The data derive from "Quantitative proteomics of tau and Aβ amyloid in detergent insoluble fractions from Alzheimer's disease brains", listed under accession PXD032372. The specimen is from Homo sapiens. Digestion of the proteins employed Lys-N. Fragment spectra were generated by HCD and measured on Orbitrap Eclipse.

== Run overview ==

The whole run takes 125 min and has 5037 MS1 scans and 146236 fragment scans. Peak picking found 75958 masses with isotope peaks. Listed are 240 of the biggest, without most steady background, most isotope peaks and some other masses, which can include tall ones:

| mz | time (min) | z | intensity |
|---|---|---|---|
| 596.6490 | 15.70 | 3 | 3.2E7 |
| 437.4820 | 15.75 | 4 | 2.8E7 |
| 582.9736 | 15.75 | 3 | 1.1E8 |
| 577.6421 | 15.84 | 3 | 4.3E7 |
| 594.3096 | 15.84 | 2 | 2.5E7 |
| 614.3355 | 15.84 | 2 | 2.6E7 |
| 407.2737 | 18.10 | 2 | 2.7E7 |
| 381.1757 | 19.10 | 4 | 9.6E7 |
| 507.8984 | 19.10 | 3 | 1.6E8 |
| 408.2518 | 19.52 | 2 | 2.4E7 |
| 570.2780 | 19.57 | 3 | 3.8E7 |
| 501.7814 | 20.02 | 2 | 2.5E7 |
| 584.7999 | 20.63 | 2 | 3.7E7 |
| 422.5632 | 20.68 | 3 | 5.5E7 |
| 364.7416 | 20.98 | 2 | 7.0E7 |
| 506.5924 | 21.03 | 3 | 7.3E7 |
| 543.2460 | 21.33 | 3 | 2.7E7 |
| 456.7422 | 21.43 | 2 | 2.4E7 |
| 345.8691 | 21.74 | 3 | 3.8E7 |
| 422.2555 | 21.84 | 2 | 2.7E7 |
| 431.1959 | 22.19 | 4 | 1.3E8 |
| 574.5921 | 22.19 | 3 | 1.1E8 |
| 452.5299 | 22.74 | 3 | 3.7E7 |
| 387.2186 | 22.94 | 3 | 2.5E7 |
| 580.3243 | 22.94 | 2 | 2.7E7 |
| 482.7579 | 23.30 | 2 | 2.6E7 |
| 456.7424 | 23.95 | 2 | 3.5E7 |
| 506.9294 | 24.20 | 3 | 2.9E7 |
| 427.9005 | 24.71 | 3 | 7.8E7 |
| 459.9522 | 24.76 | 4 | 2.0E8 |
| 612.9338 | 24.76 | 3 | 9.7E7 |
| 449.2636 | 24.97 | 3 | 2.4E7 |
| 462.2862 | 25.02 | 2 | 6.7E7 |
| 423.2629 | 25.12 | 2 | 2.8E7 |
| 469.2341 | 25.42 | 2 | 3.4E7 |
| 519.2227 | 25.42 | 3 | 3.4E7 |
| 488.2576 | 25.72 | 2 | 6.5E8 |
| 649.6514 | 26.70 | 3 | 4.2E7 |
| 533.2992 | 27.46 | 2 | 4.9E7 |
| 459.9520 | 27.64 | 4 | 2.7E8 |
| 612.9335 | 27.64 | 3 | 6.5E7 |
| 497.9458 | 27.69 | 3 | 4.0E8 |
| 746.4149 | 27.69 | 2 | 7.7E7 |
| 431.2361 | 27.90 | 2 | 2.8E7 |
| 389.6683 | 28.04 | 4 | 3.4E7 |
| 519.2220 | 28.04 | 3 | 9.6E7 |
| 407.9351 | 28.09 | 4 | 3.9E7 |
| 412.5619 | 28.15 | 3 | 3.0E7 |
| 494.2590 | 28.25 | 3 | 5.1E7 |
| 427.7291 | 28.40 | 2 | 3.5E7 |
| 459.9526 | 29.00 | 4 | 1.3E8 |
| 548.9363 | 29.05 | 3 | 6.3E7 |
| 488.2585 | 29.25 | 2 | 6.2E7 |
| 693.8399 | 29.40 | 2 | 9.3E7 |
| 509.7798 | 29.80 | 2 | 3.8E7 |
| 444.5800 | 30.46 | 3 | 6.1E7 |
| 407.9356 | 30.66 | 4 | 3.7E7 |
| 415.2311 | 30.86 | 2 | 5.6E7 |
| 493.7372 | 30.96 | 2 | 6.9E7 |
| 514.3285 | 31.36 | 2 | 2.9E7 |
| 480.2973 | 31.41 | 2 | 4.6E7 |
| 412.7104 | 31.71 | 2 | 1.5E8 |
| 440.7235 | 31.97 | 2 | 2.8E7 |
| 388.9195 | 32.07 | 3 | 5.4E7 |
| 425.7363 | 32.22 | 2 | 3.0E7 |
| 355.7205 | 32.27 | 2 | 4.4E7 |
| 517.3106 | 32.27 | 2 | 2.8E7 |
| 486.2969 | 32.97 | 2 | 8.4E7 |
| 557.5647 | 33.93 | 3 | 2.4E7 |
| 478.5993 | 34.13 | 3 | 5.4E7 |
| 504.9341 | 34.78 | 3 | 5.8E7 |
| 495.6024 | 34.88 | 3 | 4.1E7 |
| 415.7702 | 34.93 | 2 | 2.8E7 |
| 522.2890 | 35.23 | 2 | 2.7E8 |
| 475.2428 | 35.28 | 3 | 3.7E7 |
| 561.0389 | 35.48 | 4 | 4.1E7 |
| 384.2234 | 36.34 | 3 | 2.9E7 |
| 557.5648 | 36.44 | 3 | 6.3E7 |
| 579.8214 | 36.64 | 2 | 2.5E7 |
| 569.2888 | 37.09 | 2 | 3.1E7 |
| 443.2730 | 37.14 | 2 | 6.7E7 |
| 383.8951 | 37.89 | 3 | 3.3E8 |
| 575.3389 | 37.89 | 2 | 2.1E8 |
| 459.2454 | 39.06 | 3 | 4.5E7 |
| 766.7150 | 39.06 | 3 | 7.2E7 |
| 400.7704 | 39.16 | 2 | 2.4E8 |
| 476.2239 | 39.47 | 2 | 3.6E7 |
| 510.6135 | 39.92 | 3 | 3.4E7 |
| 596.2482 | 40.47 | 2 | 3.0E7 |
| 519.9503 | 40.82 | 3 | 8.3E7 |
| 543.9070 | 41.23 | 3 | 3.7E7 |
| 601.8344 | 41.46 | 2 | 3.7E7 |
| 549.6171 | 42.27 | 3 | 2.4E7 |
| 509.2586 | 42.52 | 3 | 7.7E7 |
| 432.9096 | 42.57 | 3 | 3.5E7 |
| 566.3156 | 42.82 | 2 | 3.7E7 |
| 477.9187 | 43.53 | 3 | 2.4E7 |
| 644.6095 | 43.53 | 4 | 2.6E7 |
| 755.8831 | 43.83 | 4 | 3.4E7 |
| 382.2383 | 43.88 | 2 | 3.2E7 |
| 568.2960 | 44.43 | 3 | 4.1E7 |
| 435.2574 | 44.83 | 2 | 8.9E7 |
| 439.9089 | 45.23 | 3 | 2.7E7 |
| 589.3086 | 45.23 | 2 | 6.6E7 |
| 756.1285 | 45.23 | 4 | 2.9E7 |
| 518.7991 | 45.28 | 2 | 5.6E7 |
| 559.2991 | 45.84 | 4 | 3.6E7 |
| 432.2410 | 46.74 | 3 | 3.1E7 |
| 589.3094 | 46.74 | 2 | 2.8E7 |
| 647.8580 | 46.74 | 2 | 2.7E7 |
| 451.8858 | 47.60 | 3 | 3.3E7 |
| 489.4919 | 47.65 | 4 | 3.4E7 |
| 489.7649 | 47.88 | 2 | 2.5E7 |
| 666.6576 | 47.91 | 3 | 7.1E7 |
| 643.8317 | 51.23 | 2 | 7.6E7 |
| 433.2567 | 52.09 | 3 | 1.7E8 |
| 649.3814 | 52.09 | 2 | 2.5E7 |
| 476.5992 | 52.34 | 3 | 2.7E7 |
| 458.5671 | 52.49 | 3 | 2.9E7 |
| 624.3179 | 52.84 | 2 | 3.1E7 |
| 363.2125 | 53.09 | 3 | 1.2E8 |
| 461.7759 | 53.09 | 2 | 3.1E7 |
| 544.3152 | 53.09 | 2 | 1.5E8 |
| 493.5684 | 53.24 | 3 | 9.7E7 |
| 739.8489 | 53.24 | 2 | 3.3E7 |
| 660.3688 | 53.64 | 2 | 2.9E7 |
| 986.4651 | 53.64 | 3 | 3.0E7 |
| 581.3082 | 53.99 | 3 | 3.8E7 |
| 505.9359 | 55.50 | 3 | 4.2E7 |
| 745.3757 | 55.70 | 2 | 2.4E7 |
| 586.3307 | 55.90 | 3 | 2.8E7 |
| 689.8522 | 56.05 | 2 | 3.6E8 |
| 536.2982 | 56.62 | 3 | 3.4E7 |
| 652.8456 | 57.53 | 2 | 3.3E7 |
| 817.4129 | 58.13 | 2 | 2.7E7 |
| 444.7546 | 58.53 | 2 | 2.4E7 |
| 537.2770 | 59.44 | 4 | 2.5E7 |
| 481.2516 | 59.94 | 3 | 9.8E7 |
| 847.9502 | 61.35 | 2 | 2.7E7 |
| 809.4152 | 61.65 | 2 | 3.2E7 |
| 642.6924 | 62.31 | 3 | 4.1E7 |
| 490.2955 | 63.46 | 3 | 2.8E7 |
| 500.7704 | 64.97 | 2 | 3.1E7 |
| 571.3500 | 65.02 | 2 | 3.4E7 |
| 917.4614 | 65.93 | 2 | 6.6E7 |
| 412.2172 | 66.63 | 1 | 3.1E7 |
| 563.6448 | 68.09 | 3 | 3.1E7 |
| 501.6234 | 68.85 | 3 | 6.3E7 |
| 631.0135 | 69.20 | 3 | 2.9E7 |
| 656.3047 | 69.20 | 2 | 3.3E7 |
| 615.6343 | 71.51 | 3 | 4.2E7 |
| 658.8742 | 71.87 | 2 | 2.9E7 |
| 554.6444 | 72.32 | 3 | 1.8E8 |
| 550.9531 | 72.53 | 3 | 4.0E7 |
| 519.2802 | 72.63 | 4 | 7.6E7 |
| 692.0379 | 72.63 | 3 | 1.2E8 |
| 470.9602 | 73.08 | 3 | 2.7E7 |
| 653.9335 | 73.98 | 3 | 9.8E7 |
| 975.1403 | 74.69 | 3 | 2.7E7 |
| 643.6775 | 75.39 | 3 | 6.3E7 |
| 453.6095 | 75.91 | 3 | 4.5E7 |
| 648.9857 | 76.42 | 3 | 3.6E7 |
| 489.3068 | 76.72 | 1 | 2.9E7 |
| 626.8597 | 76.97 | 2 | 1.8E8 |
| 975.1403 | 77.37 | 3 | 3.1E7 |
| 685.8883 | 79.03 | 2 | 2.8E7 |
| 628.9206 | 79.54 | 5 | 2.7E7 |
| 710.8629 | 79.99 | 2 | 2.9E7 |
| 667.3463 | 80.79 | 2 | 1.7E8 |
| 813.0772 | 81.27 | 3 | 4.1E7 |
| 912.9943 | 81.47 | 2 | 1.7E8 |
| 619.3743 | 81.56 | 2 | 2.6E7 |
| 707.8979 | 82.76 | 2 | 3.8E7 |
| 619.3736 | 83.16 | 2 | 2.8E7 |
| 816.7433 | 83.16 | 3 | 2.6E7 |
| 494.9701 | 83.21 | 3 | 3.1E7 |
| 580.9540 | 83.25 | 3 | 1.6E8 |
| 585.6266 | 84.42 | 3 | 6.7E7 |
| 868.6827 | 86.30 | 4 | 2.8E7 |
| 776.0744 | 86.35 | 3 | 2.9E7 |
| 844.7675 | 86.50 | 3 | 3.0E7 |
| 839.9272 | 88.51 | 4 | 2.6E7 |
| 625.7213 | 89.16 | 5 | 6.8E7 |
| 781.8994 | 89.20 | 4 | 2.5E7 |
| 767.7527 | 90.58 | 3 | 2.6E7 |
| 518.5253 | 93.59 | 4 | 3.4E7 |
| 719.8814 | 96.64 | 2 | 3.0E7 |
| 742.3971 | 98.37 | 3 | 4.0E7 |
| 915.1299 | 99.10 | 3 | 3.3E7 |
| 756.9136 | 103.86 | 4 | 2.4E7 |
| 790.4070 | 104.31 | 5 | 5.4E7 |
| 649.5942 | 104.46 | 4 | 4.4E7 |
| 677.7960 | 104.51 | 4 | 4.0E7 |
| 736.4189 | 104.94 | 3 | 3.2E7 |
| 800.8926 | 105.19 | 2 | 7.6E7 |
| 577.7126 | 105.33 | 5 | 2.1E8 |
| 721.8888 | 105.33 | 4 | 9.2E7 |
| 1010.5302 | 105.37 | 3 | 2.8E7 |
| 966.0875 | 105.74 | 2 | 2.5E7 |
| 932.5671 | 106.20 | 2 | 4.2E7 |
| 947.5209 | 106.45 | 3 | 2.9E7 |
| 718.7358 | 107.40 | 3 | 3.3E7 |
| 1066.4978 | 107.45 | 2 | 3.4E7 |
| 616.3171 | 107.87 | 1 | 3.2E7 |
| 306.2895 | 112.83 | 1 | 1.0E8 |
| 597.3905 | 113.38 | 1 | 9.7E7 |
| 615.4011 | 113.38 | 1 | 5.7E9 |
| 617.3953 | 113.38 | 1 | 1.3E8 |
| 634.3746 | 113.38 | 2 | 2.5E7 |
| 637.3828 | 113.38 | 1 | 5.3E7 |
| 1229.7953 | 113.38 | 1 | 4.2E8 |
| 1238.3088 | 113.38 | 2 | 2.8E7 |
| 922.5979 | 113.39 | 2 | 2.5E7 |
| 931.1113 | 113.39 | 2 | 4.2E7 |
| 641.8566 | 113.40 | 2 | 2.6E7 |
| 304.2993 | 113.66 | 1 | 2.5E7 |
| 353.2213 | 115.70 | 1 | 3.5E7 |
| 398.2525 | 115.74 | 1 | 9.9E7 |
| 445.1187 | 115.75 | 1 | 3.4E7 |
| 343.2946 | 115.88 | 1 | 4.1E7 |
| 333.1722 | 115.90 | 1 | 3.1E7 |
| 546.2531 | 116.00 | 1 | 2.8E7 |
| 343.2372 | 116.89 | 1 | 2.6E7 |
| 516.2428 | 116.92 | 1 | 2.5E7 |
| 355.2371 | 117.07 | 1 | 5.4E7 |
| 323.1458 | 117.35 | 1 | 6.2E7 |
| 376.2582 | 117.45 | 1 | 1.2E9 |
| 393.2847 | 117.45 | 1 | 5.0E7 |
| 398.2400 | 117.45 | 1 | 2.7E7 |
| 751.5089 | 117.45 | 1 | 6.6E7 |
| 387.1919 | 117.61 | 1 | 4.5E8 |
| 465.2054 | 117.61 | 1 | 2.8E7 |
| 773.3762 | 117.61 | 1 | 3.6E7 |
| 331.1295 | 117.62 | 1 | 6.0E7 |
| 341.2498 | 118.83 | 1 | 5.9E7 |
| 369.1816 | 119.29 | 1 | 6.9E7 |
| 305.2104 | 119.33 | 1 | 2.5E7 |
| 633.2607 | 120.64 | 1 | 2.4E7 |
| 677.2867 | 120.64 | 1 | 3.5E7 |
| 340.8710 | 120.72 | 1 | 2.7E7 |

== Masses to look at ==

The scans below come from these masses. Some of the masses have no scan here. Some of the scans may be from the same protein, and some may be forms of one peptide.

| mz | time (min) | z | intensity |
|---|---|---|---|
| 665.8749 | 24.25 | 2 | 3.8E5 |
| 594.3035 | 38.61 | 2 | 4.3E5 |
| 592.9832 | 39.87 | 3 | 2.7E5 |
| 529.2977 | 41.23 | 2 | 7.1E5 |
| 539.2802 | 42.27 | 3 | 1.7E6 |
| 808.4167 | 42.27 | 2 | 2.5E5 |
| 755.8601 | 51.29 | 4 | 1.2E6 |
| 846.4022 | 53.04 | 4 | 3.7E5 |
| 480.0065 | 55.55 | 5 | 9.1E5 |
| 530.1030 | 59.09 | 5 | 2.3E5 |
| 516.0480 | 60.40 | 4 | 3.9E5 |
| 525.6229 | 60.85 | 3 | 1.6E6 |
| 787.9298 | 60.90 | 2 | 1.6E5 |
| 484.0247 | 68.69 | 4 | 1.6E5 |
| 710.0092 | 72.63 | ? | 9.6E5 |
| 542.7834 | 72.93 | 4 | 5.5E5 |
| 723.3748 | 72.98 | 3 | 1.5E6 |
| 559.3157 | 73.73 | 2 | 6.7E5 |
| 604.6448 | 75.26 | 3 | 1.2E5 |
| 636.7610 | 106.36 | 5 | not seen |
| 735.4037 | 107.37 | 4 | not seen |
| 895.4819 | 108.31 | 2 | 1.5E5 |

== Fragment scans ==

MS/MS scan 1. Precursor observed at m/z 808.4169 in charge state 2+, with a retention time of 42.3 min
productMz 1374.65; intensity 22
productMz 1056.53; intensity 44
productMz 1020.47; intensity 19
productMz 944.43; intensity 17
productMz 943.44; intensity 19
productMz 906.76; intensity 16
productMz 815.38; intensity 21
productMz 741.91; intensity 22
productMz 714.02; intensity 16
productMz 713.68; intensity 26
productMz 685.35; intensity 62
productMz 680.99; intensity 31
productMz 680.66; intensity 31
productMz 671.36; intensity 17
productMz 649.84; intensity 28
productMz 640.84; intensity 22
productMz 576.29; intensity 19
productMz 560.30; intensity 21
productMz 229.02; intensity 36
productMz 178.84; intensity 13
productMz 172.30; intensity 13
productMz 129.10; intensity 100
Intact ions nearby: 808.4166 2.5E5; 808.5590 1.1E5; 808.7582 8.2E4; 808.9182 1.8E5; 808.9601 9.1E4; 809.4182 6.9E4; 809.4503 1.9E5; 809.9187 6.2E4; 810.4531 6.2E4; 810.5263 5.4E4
Annotated peaks: 560.30 is y5+ | 1374.65 is y13+ | 815.38 is b8+ | 943.44 is b9+ | 1056.53 is b10+ | 649.84 is b12++ | 685.35 is b13++ | 741.91 is b14++ | 640.84 is b12-H2O++
Suggested sequence: KLGGSQEDQIKNAID - 0.99
Protein: Transaldolase (TALDO1, P37837)

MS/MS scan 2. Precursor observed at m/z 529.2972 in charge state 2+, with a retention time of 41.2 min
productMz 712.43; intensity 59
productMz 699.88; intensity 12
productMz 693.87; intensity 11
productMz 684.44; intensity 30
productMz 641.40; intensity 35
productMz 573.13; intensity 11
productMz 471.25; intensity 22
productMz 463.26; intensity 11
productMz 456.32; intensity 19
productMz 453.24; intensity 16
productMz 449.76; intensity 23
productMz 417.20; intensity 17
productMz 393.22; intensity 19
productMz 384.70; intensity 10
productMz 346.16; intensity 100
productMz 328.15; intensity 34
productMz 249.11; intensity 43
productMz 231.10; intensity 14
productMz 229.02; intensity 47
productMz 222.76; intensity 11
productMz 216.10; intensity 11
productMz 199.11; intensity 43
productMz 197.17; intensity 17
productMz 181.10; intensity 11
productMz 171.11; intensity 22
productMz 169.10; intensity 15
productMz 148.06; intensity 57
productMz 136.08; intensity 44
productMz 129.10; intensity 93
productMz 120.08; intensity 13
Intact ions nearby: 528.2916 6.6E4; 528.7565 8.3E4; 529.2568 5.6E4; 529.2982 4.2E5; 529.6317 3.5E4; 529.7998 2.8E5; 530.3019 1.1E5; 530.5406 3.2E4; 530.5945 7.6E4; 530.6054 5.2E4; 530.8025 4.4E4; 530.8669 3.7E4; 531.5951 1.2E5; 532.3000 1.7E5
Annotated peaks: 148.06 is y1+ | 249.11 is y2+ | 346.16 is y3+ | 417.20 is y4+ | 456.32 is b4+ | 641.40 is b6+ | 712.43 is b7+ | 231.10 is y2-H2O+ | 328.15 is y3-H2O+ | 684.44 is a7+ | 169.10 is int. AP | 171.11 is int. IG | 181.10 is int. PT-H2O | 199.11 is int. PT
Suggested sequence: KITIGQAPTE - 0.99
Protein: C-1-tetrahydrofolate synthase, cytoplasmic (MTHFD1, P11586)

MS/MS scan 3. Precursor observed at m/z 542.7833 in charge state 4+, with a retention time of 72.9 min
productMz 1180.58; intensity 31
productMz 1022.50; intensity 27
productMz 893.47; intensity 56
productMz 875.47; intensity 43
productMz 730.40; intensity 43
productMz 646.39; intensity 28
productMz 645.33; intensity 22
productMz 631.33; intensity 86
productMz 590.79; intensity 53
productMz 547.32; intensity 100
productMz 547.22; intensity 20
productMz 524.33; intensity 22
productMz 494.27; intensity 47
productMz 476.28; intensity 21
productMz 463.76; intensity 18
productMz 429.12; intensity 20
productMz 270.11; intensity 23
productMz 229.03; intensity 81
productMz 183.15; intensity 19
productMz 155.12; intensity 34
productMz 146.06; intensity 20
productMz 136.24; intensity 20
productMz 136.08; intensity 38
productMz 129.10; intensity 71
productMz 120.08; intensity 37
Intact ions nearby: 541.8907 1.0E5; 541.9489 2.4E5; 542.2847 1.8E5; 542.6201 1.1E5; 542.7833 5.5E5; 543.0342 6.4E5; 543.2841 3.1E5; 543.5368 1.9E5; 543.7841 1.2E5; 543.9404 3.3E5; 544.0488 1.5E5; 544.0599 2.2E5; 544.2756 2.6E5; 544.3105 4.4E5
Annotated peaks: 494.27 is y4+ | 631.33 is y5+ | 730.40 is y6+ | 893.47 is y7+ | 1022.50 is y8+ | 1180.58 is y10+ | 590.79 is y10++ | 476.28 is b4+ | 547.32 is b5+ | 646.39 is b6+ | 875.47 is b8+ | 136.08 is imm Y
Suggested sequence: KYAIAVNDLGTEYVHRYVG - 0.99
Protein: Glutaminase kidney isoform, mitochondrial (GLS, O94925)

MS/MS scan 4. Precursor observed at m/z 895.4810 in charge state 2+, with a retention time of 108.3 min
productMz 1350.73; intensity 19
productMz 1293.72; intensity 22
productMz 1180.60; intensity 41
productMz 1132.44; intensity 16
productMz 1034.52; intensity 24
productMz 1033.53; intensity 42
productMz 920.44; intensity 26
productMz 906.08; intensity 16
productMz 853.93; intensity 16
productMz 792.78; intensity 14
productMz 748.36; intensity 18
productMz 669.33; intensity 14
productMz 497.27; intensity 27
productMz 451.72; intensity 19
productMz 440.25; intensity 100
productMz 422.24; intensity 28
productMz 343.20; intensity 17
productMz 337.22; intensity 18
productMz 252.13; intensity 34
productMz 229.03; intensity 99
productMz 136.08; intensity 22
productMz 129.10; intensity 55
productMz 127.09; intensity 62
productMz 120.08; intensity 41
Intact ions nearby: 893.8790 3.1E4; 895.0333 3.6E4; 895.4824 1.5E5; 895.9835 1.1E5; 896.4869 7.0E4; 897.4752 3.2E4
Annotated peaks: 343.20 is y4+ | 440.25 is y5+ | 497.27 is y6+ | 252.13 is b2+ | 748.36 is b7+ | 920.44 is b9+ | 1033.53 is b10+ | 1180.60 is b11+ | 1350.73 is b13+ | 127.09 is a1+ | 120.08 is imm F
Suggested sequence: [+57.0215]-PPPQGDVTALFLGPPGLG - 0.35; or other - 0.65
Protein: Immunity-related GTPase family Q protein (IRGQ, Q8WZA9), if the peptide is right

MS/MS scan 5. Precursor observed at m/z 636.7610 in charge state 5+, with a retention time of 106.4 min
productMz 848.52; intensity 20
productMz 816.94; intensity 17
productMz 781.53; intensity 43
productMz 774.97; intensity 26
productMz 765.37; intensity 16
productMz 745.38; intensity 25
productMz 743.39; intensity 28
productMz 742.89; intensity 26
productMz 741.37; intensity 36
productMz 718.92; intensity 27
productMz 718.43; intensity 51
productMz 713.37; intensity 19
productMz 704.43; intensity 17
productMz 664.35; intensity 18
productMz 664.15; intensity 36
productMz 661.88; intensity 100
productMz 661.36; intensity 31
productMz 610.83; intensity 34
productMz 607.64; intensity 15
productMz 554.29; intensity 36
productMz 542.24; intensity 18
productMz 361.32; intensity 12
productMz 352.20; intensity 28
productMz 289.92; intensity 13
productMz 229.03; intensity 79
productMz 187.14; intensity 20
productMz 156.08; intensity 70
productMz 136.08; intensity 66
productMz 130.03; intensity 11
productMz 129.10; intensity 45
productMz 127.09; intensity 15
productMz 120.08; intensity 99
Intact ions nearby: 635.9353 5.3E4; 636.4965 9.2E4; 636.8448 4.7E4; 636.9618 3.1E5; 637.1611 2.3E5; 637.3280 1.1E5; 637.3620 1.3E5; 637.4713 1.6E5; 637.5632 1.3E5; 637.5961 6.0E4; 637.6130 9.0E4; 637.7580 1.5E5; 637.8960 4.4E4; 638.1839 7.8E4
Annotated peaks: 156.08 is y1+ | 352.20 is y3+ | 554.29 is y10++ | 610.83 is y11++ | 661.36 is y12++ | 742.89 is y13++ | 781.53 is b7+ | 718.43 is b13++ | 774.97 is b14++ | 542.24 is int. PSLED | 120.08 is imm F | 136.08 is imm Y | 743.39 is y13++ isotope
Suggested sequence: KIKQGLLPSLEDLLFYTIAEGQEKIPVH - 0.90
Protein: Glutaminase kidney isoform, mitochondrial (GLS, O94925)

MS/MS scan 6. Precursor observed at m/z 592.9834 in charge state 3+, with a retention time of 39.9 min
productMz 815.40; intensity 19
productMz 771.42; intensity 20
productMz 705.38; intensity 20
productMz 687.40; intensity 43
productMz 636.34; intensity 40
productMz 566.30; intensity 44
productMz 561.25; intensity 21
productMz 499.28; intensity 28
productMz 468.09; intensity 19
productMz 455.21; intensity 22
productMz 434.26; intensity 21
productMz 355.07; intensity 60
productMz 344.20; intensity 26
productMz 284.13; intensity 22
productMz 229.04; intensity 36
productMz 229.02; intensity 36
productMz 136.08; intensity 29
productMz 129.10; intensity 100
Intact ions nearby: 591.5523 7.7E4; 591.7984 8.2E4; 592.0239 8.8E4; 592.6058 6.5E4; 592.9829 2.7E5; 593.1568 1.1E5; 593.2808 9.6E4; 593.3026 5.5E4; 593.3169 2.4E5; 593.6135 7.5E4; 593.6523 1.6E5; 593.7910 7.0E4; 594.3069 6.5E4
Annotated peaks: 434.26 is y4+ | 687.40 is y7+ | 344.20 is y7++ | 129.10 is b2++ | 636.34 is b5+ | 455.21 is int. PLED | 136.08 is imm Y
Suggested sequence: KKSYEPLEDPGVKSVT - 0.90
Protein: Transaldolase (TALDO1, P37837)

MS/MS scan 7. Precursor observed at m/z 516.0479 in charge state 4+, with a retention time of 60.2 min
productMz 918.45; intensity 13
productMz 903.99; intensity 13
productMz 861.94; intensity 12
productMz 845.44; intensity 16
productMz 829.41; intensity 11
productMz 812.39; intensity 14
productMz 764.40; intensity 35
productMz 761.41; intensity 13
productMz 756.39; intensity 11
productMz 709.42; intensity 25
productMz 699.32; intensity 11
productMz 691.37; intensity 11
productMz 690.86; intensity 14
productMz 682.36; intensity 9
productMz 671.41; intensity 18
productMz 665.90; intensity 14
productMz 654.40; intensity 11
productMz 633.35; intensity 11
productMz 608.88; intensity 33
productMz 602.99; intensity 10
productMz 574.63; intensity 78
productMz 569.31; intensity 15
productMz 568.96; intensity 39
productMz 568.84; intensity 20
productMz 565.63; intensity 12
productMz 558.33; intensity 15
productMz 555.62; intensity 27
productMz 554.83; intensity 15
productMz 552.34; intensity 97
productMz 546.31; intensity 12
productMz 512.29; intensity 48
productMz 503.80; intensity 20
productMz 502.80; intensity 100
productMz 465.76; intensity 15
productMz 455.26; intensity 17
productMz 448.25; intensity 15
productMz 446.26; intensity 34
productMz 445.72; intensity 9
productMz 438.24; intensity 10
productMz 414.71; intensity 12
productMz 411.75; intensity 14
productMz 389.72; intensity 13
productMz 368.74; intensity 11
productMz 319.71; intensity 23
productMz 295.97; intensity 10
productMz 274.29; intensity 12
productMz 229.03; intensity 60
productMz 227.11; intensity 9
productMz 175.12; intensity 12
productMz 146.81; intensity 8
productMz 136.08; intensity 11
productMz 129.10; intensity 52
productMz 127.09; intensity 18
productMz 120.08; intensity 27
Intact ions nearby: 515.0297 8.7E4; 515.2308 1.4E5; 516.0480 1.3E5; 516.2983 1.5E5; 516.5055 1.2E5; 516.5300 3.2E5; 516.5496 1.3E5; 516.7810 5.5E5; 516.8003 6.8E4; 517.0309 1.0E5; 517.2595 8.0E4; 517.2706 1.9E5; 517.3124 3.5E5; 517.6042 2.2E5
Annotated peaks: 175.12 is y1+ | 389.72 is y6++ | 446.26 is y7++ | 502.80 is y8++ | 552.34 is y9++ | 608.88 is y10++ | 665.90 is y11++ | 709.42 is y12++ | 129.10 is b2++ | 845.44 is b7+ | 761.41 is y6-NH3+ | 414.71 is b7-NH3++ | 120.08 is imm F
Suggested sequence: KKC[+57.0215]VQSNIVLLTQAFRR - 0.99
Protein: Glutaminase kidney isoform, mitochondrial (GLS, O94925)

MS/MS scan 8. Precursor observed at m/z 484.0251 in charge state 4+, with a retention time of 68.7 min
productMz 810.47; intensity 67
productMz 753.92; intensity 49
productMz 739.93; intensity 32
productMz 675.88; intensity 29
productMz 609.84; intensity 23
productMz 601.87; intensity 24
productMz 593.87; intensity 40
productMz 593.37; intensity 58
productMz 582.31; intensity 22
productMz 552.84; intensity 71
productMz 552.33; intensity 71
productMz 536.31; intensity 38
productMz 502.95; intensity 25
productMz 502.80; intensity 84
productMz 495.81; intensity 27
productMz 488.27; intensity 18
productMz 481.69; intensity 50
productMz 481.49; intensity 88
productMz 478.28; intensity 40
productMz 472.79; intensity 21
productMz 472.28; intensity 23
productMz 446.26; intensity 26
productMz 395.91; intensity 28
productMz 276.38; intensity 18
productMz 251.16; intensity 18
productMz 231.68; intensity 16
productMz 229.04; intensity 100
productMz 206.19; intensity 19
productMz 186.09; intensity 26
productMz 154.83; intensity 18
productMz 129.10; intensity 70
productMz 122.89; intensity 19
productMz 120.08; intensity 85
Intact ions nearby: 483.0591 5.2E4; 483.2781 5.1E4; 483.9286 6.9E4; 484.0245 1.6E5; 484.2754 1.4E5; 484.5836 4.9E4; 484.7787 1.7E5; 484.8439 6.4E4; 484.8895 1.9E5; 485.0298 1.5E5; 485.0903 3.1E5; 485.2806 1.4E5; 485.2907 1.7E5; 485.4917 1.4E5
Compared with scan 7, this peptide measures about 128.09 Da lighter. Shared peaks include that scan's y7++, y8++ and y9++.
Annotated peaks: 478.28 is y3+ | 446.26 is y7++ | 502.80 is y8++ | 552.33 is y9++ | 186.09 is b3-NH3++ | 120.08 is imm F | 552.84 is y9++ isotope
Suggested sequence: KC[+57.0215]VQSNIVLLTQAFRR - 0.90
Protein: Glutaminase kidney isoform, mitochondrial (GLS, O94925)

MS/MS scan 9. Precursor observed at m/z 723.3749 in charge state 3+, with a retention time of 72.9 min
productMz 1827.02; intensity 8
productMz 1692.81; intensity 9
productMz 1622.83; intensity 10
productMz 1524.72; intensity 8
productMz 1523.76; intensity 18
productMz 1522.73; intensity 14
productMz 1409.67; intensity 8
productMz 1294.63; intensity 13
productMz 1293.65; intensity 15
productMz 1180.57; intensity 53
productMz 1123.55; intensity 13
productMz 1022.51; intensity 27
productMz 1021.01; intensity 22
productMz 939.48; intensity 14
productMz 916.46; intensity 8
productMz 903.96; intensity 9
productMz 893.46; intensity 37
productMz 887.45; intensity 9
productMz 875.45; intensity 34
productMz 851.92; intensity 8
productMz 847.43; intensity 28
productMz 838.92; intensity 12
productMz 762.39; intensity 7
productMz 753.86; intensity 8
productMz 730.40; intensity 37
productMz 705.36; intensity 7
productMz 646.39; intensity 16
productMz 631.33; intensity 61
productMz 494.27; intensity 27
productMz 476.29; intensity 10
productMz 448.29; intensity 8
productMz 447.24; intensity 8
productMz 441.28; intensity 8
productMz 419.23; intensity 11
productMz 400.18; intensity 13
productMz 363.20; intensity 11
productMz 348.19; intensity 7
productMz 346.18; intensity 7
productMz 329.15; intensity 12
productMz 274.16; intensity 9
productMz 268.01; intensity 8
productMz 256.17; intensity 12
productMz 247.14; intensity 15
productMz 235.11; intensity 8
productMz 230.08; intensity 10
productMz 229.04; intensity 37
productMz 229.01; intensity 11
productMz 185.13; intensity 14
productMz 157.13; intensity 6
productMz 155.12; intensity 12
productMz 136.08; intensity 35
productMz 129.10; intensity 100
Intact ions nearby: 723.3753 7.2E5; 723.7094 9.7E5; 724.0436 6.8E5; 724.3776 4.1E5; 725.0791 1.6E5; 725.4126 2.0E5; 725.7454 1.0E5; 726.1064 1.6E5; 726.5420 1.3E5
The same neutral mass as scan 3, at another charge and at about the same time. Recurring here: that scan's b6+, b8+, y4+, y5+, y6+, y7+, y8+ and y10+.
Annotated peaks: 494.27 is y4+ | 631.33 is y5+ | 730.40 is y6+ | 893.46 is y7+ | 447.24 is y7++ | 1022.51 is y8+ | 1123.55 is y9+ | 1180.57 is y10+ | 1293.65 is y11+ | 1522.73 is y13+ | 1692.81 is y15+ | 363.20 is b3+ | 476.29 is b4+ | 646.39 is b6+ | 875.45 is b8+ | 274.16 is b2-H2O+ | 346.18 is b3-NH3+ | 448.29 is a4+ | 157.13 is int. AI-CO | 185.13 is int. AI | 230.08 is int. ND | 256.17 is int. AIA | 329.15 is int. VND | 348.19 is int. YAI | 400.18 is int. AVND | 419.23 is int. YAIA | 136.08 is imm Y
Suggested sequence: KYAIAVNDLGTEYVHRYVG - 0.99
Protein: Glutaminase kidney isoform, mitochondrial (GLS, O94925)

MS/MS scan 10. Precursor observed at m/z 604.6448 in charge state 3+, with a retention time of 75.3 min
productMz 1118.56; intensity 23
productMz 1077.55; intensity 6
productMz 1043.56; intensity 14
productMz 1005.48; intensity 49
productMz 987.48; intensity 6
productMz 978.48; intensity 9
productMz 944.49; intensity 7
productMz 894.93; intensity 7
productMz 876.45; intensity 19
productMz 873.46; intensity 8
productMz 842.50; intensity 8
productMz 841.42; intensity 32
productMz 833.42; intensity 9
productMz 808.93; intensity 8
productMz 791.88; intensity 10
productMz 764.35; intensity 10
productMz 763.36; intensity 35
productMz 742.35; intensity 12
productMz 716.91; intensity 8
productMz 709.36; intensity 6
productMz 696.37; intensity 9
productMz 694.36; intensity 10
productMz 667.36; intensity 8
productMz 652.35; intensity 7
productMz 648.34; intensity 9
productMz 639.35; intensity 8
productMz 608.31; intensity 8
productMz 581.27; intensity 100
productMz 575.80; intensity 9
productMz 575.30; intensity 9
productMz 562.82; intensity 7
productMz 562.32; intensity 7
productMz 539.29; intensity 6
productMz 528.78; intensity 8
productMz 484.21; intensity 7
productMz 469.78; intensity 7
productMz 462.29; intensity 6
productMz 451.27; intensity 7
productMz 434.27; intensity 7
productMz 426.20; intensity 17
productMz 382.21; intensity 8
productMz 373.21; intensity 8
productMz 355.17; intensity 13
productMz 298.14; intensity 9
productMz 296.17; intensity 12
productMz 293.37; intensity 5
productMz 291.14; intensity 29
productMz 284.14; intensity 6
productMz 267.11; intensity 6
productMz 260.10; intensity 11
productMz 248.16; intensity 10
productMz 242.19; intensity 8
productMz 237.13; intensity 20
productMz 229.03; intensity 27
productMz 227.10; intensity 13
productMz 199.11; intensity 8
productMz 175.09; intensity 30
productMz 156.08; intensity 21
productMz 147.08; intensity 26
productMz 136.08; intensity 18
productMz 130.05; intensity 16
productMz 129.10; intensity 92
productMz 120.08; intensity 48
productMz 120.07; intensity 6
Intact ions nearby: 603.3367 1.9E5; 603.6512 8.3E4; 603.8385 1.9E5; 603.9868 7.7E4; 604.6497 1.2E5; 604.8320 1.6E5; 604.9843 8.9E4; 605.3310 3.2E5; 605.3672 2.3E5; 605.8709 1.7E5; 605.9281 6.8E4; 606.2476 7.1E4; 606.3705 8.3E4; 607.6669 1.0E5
Annotated peaks: 156.08 is y1+ | 284.14 is y2+ | 355.17 is y3+ | 484.21 is y4+ | 581.27 is y5+ | 291.14 is y5++ | 694.36 is y6+ | 242.19 is b2+ | 648.34 is b6+ | 763.36 is b7+ | 876.45 is b8+ | 1005.48 is b9+ | 1118.56 is b10+ | 267.11 is y2-NH3+ | 833.42 is y15-H2O++ | 987.48 is b9-H2O+ | 298.14 is int. PEA | 426.20 is int. PEAQ | 136.08 is imm Y
Suggested sequence: KIYGADDIELLPEAQH - 0.99
Protein: C-1-tetrahydrofolate synthase, cytoplasmic (MTHFD1, P11586)

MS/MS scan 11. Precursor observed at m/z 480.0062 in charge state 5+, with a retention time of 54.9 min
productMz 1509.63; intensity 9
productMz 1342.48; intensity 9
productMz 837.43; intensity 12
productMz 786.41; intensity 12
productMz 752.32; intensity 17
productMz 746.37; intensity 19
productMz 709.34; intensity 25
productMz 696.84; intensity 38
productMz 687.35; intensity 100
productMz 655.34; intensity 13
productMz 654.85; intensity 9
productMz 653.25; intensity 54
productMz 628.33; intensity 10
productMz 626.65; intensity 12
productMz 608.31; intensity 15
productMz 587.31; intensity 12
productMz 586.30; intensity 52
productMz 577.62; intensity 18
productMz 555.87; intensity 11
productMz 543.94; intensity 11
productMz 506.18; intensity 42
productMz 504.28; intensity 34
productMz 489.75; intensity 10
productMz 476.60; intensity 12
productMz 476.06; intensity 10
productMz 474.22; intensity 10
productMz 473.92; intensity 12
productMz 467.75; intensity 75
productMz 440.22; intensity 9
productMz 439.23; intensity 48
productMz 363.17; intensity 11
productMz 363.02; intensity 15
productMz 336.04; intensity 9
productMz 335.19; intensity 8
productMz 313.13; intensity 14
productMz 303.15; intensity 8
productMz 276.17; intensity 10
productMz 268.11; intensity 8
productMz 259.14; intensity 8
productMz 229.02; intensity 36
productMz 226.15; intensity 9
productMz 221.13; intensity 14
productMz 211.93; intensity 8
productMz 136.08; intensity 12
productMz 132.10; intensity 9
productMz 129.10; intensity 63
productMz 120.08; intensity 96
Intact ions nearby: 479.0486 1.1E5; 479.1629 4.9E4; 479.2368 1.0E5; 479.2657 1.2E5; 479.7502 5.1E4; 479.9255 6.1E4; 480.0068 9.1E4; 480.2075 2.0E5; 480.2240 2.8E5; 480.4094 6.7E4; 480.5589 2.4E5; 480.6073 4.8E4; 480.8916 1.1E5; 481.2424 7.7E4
Annotated peaks: no ion series assigned
Suggested sequence: unidentified
Several fragments fit a peptide of similar m/z: KGC[+57.0215]C[+57.0215]FVTFYTR [z=3] - 276.17 is y2+ | 439.23 is y3+ | 506.18 is b4+ | 586.30 is y4+ | 653.25 is b5+ | 687.35 is y5+ | 752.32 is b6+

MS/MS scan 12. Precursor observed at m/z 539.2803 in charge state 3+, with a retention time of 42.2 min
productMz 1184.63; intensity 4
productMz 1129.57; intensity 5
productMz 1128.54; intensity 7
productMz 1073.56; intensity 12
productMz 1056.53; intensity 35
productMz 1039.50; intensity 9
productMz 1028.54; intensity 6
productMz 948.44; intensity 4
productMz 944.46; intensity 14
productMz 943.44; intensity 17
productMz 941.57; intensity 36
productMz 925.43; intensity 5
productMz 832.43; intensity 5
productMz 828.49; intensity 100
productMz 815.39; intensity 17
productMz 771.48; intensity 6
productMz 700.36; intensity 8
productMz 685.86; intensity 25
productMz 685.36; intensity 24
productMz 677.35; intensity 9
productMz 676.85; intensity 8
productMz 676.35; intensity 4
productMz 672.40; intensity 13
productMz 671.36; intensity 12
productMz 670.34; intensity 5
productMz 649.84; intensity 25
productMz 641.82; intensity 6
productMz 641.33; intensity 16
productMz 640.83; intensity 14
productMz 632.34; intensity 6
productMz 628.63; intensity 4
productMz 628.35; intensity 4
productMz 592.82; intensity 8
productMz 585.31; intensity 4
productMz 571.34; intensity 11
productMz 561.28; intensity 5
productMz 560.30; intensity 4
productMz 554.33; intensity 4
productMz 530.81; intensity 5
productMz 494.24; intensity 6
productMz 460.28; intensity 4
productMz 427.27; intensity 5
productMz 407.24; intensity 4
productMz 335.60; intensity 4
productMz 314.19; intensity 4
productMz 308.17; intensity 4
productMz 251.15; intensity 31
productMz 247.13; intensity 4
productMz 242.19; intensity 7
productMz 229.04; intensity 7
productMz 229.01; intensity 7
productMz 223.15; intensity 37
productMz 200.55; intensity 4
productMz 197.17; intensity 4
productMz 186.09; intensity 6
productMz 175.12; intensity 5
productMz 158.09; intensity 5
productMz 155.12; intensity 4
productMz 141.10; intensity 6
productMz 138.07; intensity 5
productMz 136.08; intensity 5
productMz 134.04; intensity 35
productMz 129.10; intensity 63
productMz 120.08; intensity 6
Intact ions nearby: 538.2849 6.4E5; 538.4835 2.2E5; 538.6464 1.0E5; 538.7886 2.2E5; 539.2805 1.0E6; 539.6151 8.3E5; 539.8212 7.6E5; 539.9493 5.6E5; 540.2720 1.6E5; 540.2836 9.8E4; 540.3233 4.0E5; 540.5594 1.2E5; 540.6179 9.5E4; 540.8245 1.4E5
Same neutral mass as scan 1, at another charge and at about the same time. Shared peaks include scan 1's b8+, b9+, b10+, b12++, b13++ and y5+.
Annotated peaks: 134.04 is y1+ | 247.13 is y2+ | 560.30 is y5+ | 242.19 is b2+ | 700.36 is b7+ | 815.39 is b8+ | 943.44 is b9+ | 1056.53 is b10+ | 1184.63 is b11+ | 592.82 is b11++ | 649.84 is b12++ | 685.36 is b13++ | 141.10 is b3-H2O++ | 925.43 is b9-H2O+ | 1039.50 is b10-NH3+ | 640.83 is b12-H2O++ | 676.35 is b13-H2O++ | 676.85 is b13-NH3++ | 1028.54 is a10+ | 427.27 is int. IKNA | 641.33 is b12-H2O++ isotope | 685.86 is b13++ isotope
Suggested sequence: KLGGSQEDQIKNAID - 0.99
Protein: Transaldolase (TALDO1, P37837)

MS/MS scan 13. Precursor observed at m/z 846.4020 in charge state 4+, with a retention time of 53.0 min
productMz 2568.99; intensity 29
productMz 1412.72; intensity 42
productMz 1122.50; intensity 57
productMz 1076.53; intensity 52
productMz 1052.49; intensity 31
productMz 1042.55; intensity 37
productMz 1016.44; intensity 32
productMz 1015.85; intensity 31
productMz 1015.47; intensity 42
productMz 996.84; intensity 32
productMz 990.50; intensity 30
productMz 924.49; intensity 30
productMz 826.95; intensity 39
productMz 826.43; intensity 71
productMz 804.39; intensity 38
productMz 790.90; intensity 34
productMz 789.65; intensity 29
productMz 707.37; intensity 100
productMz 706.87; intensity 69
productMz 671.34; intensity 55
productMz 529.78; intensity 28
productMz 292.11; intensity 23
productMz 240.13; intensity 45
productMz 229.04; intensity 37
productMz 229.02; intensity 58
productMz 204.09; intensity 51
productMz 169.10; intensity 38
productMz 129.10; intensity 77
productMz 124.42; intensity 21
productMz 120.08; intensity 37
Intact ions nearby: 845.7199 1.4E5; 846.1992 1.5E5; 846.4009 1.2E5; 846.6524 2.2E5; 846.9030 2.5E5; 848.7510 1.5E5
Annotated peaks: 292.11 is y3+ | 1076.53 is b11+ | 671.34 is b14++ | 1412.72 is b15+ | 706.87 is b15++ | 790.90 is b17++ | 826.43 is b18++ | 169.10 is b2-NH3+ | 529.78 is b11-H2O++ | 240.13 is int. PAA | 120.08 is imm F | 707.37 is b15++ isotope
Suggested sequence: KGSTHPQPGVSPPAAPAAPGPKDGPGETDAFGNSEG - 0.60; or other - 0.40
Protein: Glutaminase kidney isoform, mitochondrial (GLS, O94925), if the peptide is right

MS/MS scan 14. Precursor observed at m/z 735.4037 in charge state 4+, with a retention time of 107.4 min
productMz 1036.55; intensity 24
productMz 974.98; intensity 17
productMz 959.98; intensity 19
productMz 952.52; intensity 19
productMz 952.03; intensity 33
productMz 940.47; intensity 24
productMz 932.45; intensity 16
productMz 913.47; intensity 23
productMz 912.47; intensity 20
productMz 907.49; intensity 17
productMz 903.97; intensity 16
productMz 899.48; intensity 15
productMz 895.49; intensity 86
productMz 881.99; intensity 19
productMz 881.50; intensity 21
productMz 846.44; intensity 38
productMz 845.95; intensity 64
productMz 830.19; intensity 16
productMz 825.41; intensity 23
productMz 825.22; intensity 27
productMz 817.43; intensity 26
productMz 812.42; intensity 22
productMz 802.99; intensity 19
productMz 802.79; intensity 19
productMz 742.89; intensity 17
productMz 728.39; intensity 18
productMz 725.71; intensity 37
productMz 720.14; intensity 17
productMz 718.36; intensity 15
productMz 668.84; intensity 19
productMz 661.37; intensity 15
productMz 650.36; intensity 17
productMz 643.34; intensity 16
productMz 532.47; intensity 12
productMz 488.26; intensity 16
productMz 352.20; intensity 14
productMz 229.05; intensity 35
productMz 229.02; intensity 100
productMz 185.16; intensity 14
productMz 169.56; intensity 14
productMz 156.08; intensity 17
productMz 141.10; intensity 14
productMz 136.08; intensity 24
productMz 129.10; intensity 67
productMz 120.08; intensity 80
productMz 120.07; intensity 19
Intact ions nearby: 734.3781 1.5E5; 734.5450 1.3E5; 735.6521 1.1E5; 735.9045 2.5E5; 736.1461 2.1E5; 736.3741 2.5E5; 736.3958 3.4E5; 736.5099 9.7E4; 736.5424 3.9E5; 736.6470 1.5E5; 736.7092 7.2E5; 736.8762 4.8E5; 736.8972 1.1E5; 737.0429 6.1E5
Relative to scan 5, this peptide measures about 241.18 Da lighter. Recurring here: scan 5's y1+, y3+, y12++ and y13++.
Annotated peaks: 156.08 is y1+ | 352.20 is y3+ | 907.49 is y8+ | 1036.55 is y9+ | 661.37 is y12++ | 742.89 is y13++ | 952.03 is b17++ | 895.49 is b24+++ | 120.08 is b2-H2O++ | 136.08 is imm Y
Suggested sequence: KQGLLPSLEDLLFYTIAEGQEKIPVH - 0.90
Protein: Glutaminase kidney isoform, mitochondrial (GLS, O94925)

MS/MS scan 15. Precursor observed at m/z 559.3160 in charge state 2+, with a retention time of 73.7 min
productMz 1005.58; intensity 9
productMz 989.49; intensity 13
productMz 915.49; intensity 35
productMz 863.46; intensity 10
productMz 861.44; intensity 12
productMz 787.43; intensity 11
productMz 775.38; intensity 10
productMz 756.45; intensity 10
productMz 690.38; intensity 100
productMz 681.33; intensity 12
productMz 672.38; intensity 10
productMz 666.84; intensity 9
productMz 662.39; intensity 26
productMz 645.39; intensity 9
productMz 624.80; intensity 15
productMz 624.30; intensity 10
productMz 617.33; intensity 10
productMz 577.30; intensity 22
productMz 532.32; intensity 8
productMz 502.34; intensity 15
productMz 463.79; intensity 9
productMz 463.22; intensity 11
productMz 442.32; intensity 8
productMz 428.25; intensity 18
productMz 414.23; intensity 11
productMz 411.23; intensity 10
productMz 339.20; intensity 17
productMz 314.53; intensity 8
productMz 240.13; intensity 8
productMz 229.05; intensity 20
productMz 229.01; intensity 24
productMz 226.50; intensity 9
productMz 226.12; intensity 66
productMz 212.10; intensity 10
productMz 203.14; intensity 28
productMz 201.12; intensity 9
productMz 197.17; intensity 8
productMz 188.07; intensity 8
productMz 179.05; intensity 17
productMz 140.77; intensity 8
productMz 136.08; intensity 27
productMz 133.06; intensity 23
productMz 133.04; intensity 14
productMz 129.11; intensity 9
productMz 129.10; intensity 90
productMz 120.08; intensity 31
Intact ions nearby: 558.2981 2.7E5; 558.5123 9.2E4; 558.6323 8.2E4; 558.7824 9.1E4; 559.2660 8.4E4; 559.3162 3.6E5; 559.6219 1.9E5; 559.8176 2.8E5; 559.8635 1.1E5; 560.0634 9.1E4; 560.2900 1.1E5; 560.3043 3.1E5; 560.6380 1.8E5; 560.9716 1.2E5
Annotated peaks: 203.14 is y2+ | 428.25 is y4+ | 414.23 is b4+ | 577.30 is b5+ | 690.38 is b6+ | 787.43 is b7+ | 915.49 is b8+ | 411.23 is y4-NH3+ | 672.38 is b6-H2O+ | 662.39 is a6+ | 339.20 is int. IPQ | 463.22 is int. ADYI | 136.08 is imm Y
Suggested sequence: KVADYIPQLA - 0.99
Protein: Glutaminase kidney isoform, mitochondrial (GLS, O94925)

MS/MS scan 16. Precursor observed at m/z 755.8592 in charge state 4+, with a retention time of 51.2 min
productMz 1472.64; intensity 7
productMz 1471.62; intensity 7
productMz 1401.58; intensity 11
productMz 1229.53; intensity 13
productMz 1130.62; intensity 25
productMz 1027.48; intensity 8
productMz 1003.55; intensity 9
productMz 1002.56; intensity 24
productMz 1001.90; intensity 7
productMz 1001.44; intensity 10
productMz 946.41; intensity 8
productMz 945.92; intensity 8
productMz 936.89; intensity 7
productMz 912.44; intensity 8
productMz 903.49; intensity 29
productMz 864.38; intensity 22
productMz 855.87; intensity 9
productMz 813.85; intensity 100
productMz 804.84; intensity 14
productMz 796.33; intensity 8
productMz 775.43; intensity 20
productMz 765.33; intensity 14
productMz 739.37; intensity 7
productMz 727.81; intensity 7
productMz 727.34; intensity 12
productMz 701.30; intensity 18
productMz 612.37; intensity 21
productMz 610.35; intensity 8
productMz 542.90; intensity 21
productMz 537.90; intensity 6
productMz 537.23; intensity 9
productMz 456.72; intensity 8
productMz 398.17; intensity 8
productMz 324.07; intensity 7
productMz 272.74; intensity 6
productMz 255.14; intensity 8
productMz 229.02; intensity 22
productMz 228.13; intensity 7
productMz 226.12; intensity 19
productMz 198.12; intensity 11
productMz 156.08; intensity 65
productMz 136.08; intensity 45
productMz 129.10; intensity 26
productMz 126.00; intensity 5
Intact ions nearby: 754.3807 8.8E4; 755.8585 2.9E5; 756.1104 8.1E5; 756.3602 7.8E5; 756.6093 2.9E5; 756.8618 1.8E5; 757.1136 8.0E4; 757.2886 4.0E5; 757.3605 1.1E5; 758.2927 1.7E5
Annotated peaks: 156.08 is y1+ | 255.14 is y2+ | 727.34 is y6+ | 456.72 is y8++ | 1027.48 is y9+ | 1229.53 is y11+ | 1401.58 is y13+ | 701.30 is y13++ | 765.33 is y14++ | 813.85 is y15++ | 542.90 is y15+++ | 864.38 is y16++ | 612.37 is b5+ | 775.43 is b6+ | 903.49 is b7+ | 1002.56 is b8+ | 1130.62 is b9+ | 804.84 is y15-H2O++ | 855.87 is y16-NH3++ | 936.89 is y17-H2O++ | 1001.44 is y18-NH3++ | 198.12 is int. PQ-CO | 226.12 is int. PQ | 228.13 is int. QV | 398.17 is int. PQGD | 136.08 is imm Y
Suggested sequence: KILQEYQVQYTPQGDSDN[+0.9840]GKENQTVH - 0.98
Protein: Glutaminase kidney isoform, mitochondrial (GLS, O94925)

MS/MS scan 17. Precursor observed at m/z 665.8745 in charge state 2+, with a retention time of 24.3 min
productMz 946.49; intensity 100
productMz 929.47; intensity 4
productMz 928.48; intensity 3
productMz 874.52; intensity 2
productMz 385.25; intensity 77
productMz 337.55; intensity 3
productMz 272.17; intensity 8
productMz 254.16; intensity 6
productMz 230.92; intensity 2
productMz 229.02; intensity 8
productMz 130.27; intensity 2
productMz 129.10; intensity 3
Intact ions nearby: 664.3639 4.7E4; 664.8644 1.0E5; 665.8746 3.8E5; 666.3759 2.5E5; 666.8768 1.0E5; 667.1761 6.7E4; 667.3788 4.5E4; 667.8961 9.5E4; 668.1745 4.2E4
Annotated peaks: 385.25 is y3+ | 946.49 is b9+ | 928.48 is b9-H2O+ | 929.47 is b9-NH3+ | 254.16 is int. PR
Suggested sequence: KSTGLRTSDPRL - 0.60; or other - 0.40
Protein: Glutaminase kidney isoform, mitochondrial (GLS, O94925), if the peptide is right

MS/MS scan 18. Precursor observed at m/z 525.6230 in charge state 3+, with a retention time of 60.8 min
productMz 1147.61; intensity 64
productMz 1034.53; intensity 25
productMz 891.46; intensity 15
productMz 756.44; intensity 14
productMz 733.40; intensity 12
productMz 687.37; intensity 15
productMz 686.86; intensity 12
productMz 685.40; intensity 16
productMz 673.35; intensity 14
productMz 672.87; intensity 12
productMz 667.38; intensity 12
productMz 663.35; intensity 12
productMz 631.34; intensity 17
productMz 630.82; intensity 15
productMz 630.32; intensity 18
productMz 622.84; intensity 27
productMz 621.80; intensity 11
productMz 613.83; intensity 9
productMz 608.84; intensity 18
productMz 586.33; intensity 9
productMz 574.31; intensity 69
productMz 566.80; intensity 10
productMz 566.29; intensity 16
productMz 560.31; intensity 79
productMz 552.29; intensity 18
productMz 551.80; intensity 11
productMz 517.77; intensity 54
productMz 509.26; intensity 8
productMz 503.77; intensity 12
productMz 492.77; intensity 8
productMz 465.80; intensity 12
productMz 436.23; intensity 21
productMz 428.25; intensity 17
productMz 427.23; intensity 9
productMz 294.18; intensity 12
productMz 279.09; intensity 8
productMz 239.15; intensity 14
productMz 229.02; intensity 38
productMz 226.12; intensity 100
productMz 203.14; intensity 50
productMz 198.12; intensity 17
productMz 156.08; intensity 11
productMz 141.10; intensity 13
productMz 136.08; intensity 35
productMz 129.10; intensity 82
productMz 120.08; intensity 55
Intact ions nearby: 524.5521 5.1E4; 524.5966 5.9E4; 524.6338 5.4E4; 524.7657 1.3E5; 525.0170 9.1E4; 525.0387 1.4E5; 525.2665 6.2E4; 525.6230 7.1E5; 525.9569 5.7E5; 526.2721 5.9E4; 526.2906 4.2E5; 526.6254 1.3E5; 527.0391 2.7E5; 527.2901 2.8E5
Against scan 15, the neutral mass is about 457.23 Da heavier. Shared peaks include scan 15's y2+ and y4+. Shifted by that mass: that scan's b5+ to 1034.53 (b10+ here), b6+ to 1147.61 (b11+ here).
Annotated peaks: 203.14 is y2+ | 428.25 is y4+ | 586.33 is b6+ | 685.40 is b7+ | 756.44 is b8+ | 436.23 is b9++ | 1034.53 is b10+ | 517.77 is b10++ | 1147.61 is b11+ | 574.31 is b11++ | 622.84 is b12++ | 686.86 is b13++ | 687.37 is y6-NH3+ | 239.15 is b2-H2O+ | 120.08 is b2-H2O++ | 667.38 is b7-H2O+ | 427.23 is b9-H2O++ | 509.26 is b10-NH3++ | 613.83 is b12-H2O++ | 198.12 is int. PQ-CO | 226.12 is int. PQ | 136.08 is imm Y
Suggested sequence: KQSGGKVADYIPQLA - 0.99
Protein: Glutaminase kidney isoform, mitochondrial (GLS, O94925)

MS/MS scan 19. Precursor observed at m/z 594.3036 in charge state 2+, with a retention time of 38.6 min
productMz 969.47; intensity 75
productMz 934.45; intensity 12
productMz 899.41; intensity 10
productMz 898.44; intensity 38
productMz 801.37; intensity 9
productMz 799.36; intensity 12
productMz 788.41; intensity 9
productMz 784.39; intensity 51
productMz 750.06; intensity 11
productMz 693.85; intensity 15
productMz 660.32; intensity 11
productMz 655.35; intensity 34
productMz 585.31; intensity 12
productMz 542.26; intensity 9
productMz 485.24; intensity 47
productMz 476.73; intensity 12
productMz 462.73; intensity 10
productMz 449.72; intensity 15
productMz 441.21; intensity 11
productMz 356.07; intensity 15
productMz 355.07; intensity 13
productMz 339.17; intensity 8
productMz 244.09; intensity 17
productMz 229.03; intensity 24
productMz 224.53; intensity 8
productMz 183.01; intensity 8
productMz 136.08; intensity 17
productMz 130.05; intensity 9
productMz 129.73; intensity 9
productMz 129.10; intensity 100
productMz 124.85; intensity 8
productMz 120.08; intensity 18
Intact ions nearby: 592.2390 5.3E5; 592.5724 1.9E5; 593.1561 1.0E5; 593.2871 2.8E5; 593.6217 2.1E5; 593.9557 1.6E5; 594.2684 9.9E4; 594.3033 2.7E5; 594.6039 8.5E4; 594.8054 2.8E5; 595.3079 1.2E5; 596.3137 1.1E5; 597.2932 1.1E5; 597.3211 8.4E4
Annotated peaks: 485.24 is b6+ | 542.26 is b7+ | 655.35 is b8+ | 784.39 is b9+ | 898.44 is b10+ | 449.72 is b10++ | 969.47 is b11+ | 441.21 is b10-NH3++ | 476.73 is b11-NH3++ | 585.31 is prec-H2O++ | 244.09 is int. EN
Suggested sequence: KNAGGGGLENALS - 0.99
Protein: Immunity-related GTPase family Q protein (IRGQ, Q8WZA9)

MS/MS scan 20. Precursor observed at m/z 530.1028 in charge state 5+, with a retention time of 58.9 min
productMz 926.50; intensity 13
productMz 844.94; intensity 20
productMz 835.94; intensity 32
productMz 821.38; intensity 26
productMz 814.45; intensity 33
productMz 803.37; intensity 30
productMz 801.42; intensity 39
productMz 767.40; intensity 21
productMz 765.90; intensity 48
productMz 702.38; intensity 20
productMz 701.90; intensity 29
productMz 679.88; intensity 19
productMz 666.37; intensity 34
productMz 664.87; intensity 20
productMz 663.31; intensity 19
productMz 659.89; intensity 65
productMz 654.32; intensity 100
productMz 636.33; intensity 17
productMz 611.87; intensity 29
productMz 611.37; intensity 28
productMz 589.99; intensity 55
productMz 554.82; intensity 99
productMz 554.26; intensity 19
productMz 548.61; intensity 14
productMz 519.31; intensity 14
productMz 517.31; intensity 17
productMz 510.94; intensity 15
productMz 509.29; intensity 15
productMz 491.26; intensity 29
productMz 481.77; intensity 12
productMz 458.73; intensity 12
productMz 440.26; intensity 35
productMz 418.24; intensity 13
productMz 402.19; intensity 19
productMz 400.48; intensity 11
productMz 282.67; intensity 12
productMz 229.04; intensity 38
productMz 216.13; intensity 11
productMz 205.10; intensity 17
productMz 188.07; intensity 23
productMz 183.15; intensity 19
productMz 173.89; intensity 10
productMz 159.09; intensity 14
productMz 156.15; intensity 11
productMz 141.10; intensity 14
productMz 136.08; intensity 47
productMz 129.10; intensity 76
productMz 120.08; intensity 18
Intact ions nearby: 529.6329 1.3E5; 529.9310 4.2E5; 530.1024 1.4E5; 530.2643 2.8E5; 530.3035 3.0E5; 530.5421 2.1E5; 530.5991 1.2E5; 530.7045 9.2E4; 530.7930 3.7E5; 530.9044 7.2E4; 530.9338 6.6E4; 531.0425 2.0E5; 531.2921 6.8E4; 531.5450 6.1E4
Annotated peaks: 418.24 is y4+ | 517.31 is y5+ | 519.31 is y10++ | 554.82 is y11++ | 611.37 is y12++ | 659.89 is y13++ | 440.26 is y13+++ | 814.45 is b7+ | 664.87 is b12++ | 611.87 is y12++ isotope
Suggested sequence: KGC[+57.0215]LELIKETGVPIAGRHAVVVGRS - 0.90
Protein: C-1-tetrahydrofolate synthase, cytoplasmic (MTHFD1, P11586)

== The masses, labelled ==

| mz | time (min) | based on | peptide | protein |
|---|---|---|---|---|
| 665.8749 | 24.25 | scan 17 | KSTGLRTSDPRL (uncertain) | GLS, if the peptide is right |
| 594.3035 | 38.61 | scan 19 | KNAGGGGLENALS | IRGQ |
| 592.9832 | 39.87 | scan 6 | KKSYEPLEDPGVKSVT | TALDO1 |
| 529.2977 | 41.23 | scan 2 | KITIGQAPTE | MTHFD1 |
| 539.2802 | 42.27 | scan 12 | KLGGSQEDQIKNAID | TALDO1 |
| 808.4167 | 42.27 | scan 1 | KLGGSQEDQIKNAID | TALDO1 |
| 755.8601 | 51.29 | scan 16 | KILQEYQVQYTPQGDSDN[+0.9840]GKENQTVH | GLS |
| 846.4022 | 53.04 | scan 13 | KGSTHPQPGVSPPAAPAAPGPKDGPGETDAFGNSEG (uncertain) | GLS, if the peptide is right |
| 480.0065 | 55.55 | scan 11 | unknown | - |
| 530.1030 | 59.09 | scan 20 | KGC[+57.0215]LELIKETGVPIAGRHAVVVGRS | MTHFD1 |
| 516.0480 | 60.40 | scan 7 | KKC[+57.0215]VQSNIVLLTQAFRR | GLS |
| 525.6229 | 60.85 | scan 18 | KQSGGKVADYIPQLA | GLS |
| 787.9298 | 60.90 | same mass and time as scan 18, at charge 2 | KQSGGKVADYIPQLA | GLS |
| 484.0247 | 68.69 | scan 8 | KC[+57.0215]VQSNIVLLTQAFRR | GLS |
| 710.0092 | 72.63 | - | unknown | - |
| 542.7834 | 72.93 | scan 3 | KYAIAVNDLGTEYVHRYVG | GLS |
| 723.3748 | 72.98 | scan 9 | KYAIAVNDLGTEYVHRYVG | GLS |
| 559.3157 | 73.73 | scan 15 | KVADYIPQLA | GLS |
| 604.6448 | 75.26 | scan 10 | KIYGADDIELLPEAQH | MTHFD1 |
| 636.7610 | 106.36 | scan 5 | KIKQGLLPSLEDLLFYTIAEGQEKIPVH | GLS |
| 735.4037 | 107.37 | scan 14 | KQGLLPSLEDLLFYTIAEGQEKIPVH | GLS |
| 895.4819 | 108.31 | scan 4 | [+57.0215]-PPPQGDVTALFLGPPGLG (only a guess) | IRGQ, if the peptide is right |

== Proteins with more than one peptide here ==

- Scans 1, 6 and 12: 2 peptides of Transaldolase (TALDO1, P37837). These scans cover residues 71-85 and 203-218 of its 337 residues.
- Scans 2, 10 and 20: 3 peptides of C-1-tetrahydrofolate synthase, cytoplasmic (MTHFD1, P11586). These scans cover residues 150-174, 543-552 and 832-847 of its 935 residues.
- Scans 3, 5, 7, 8, 9, 14, 15, 16 and 18: 8 peptides of Glutaminase kidney isoform, mitochondrial (GLS, O94925). These scans cover residues 130-157, 201-217, 240-254, 292-310 and 637-662 of its 669 residues. Scans 13 and 17 may belong here too.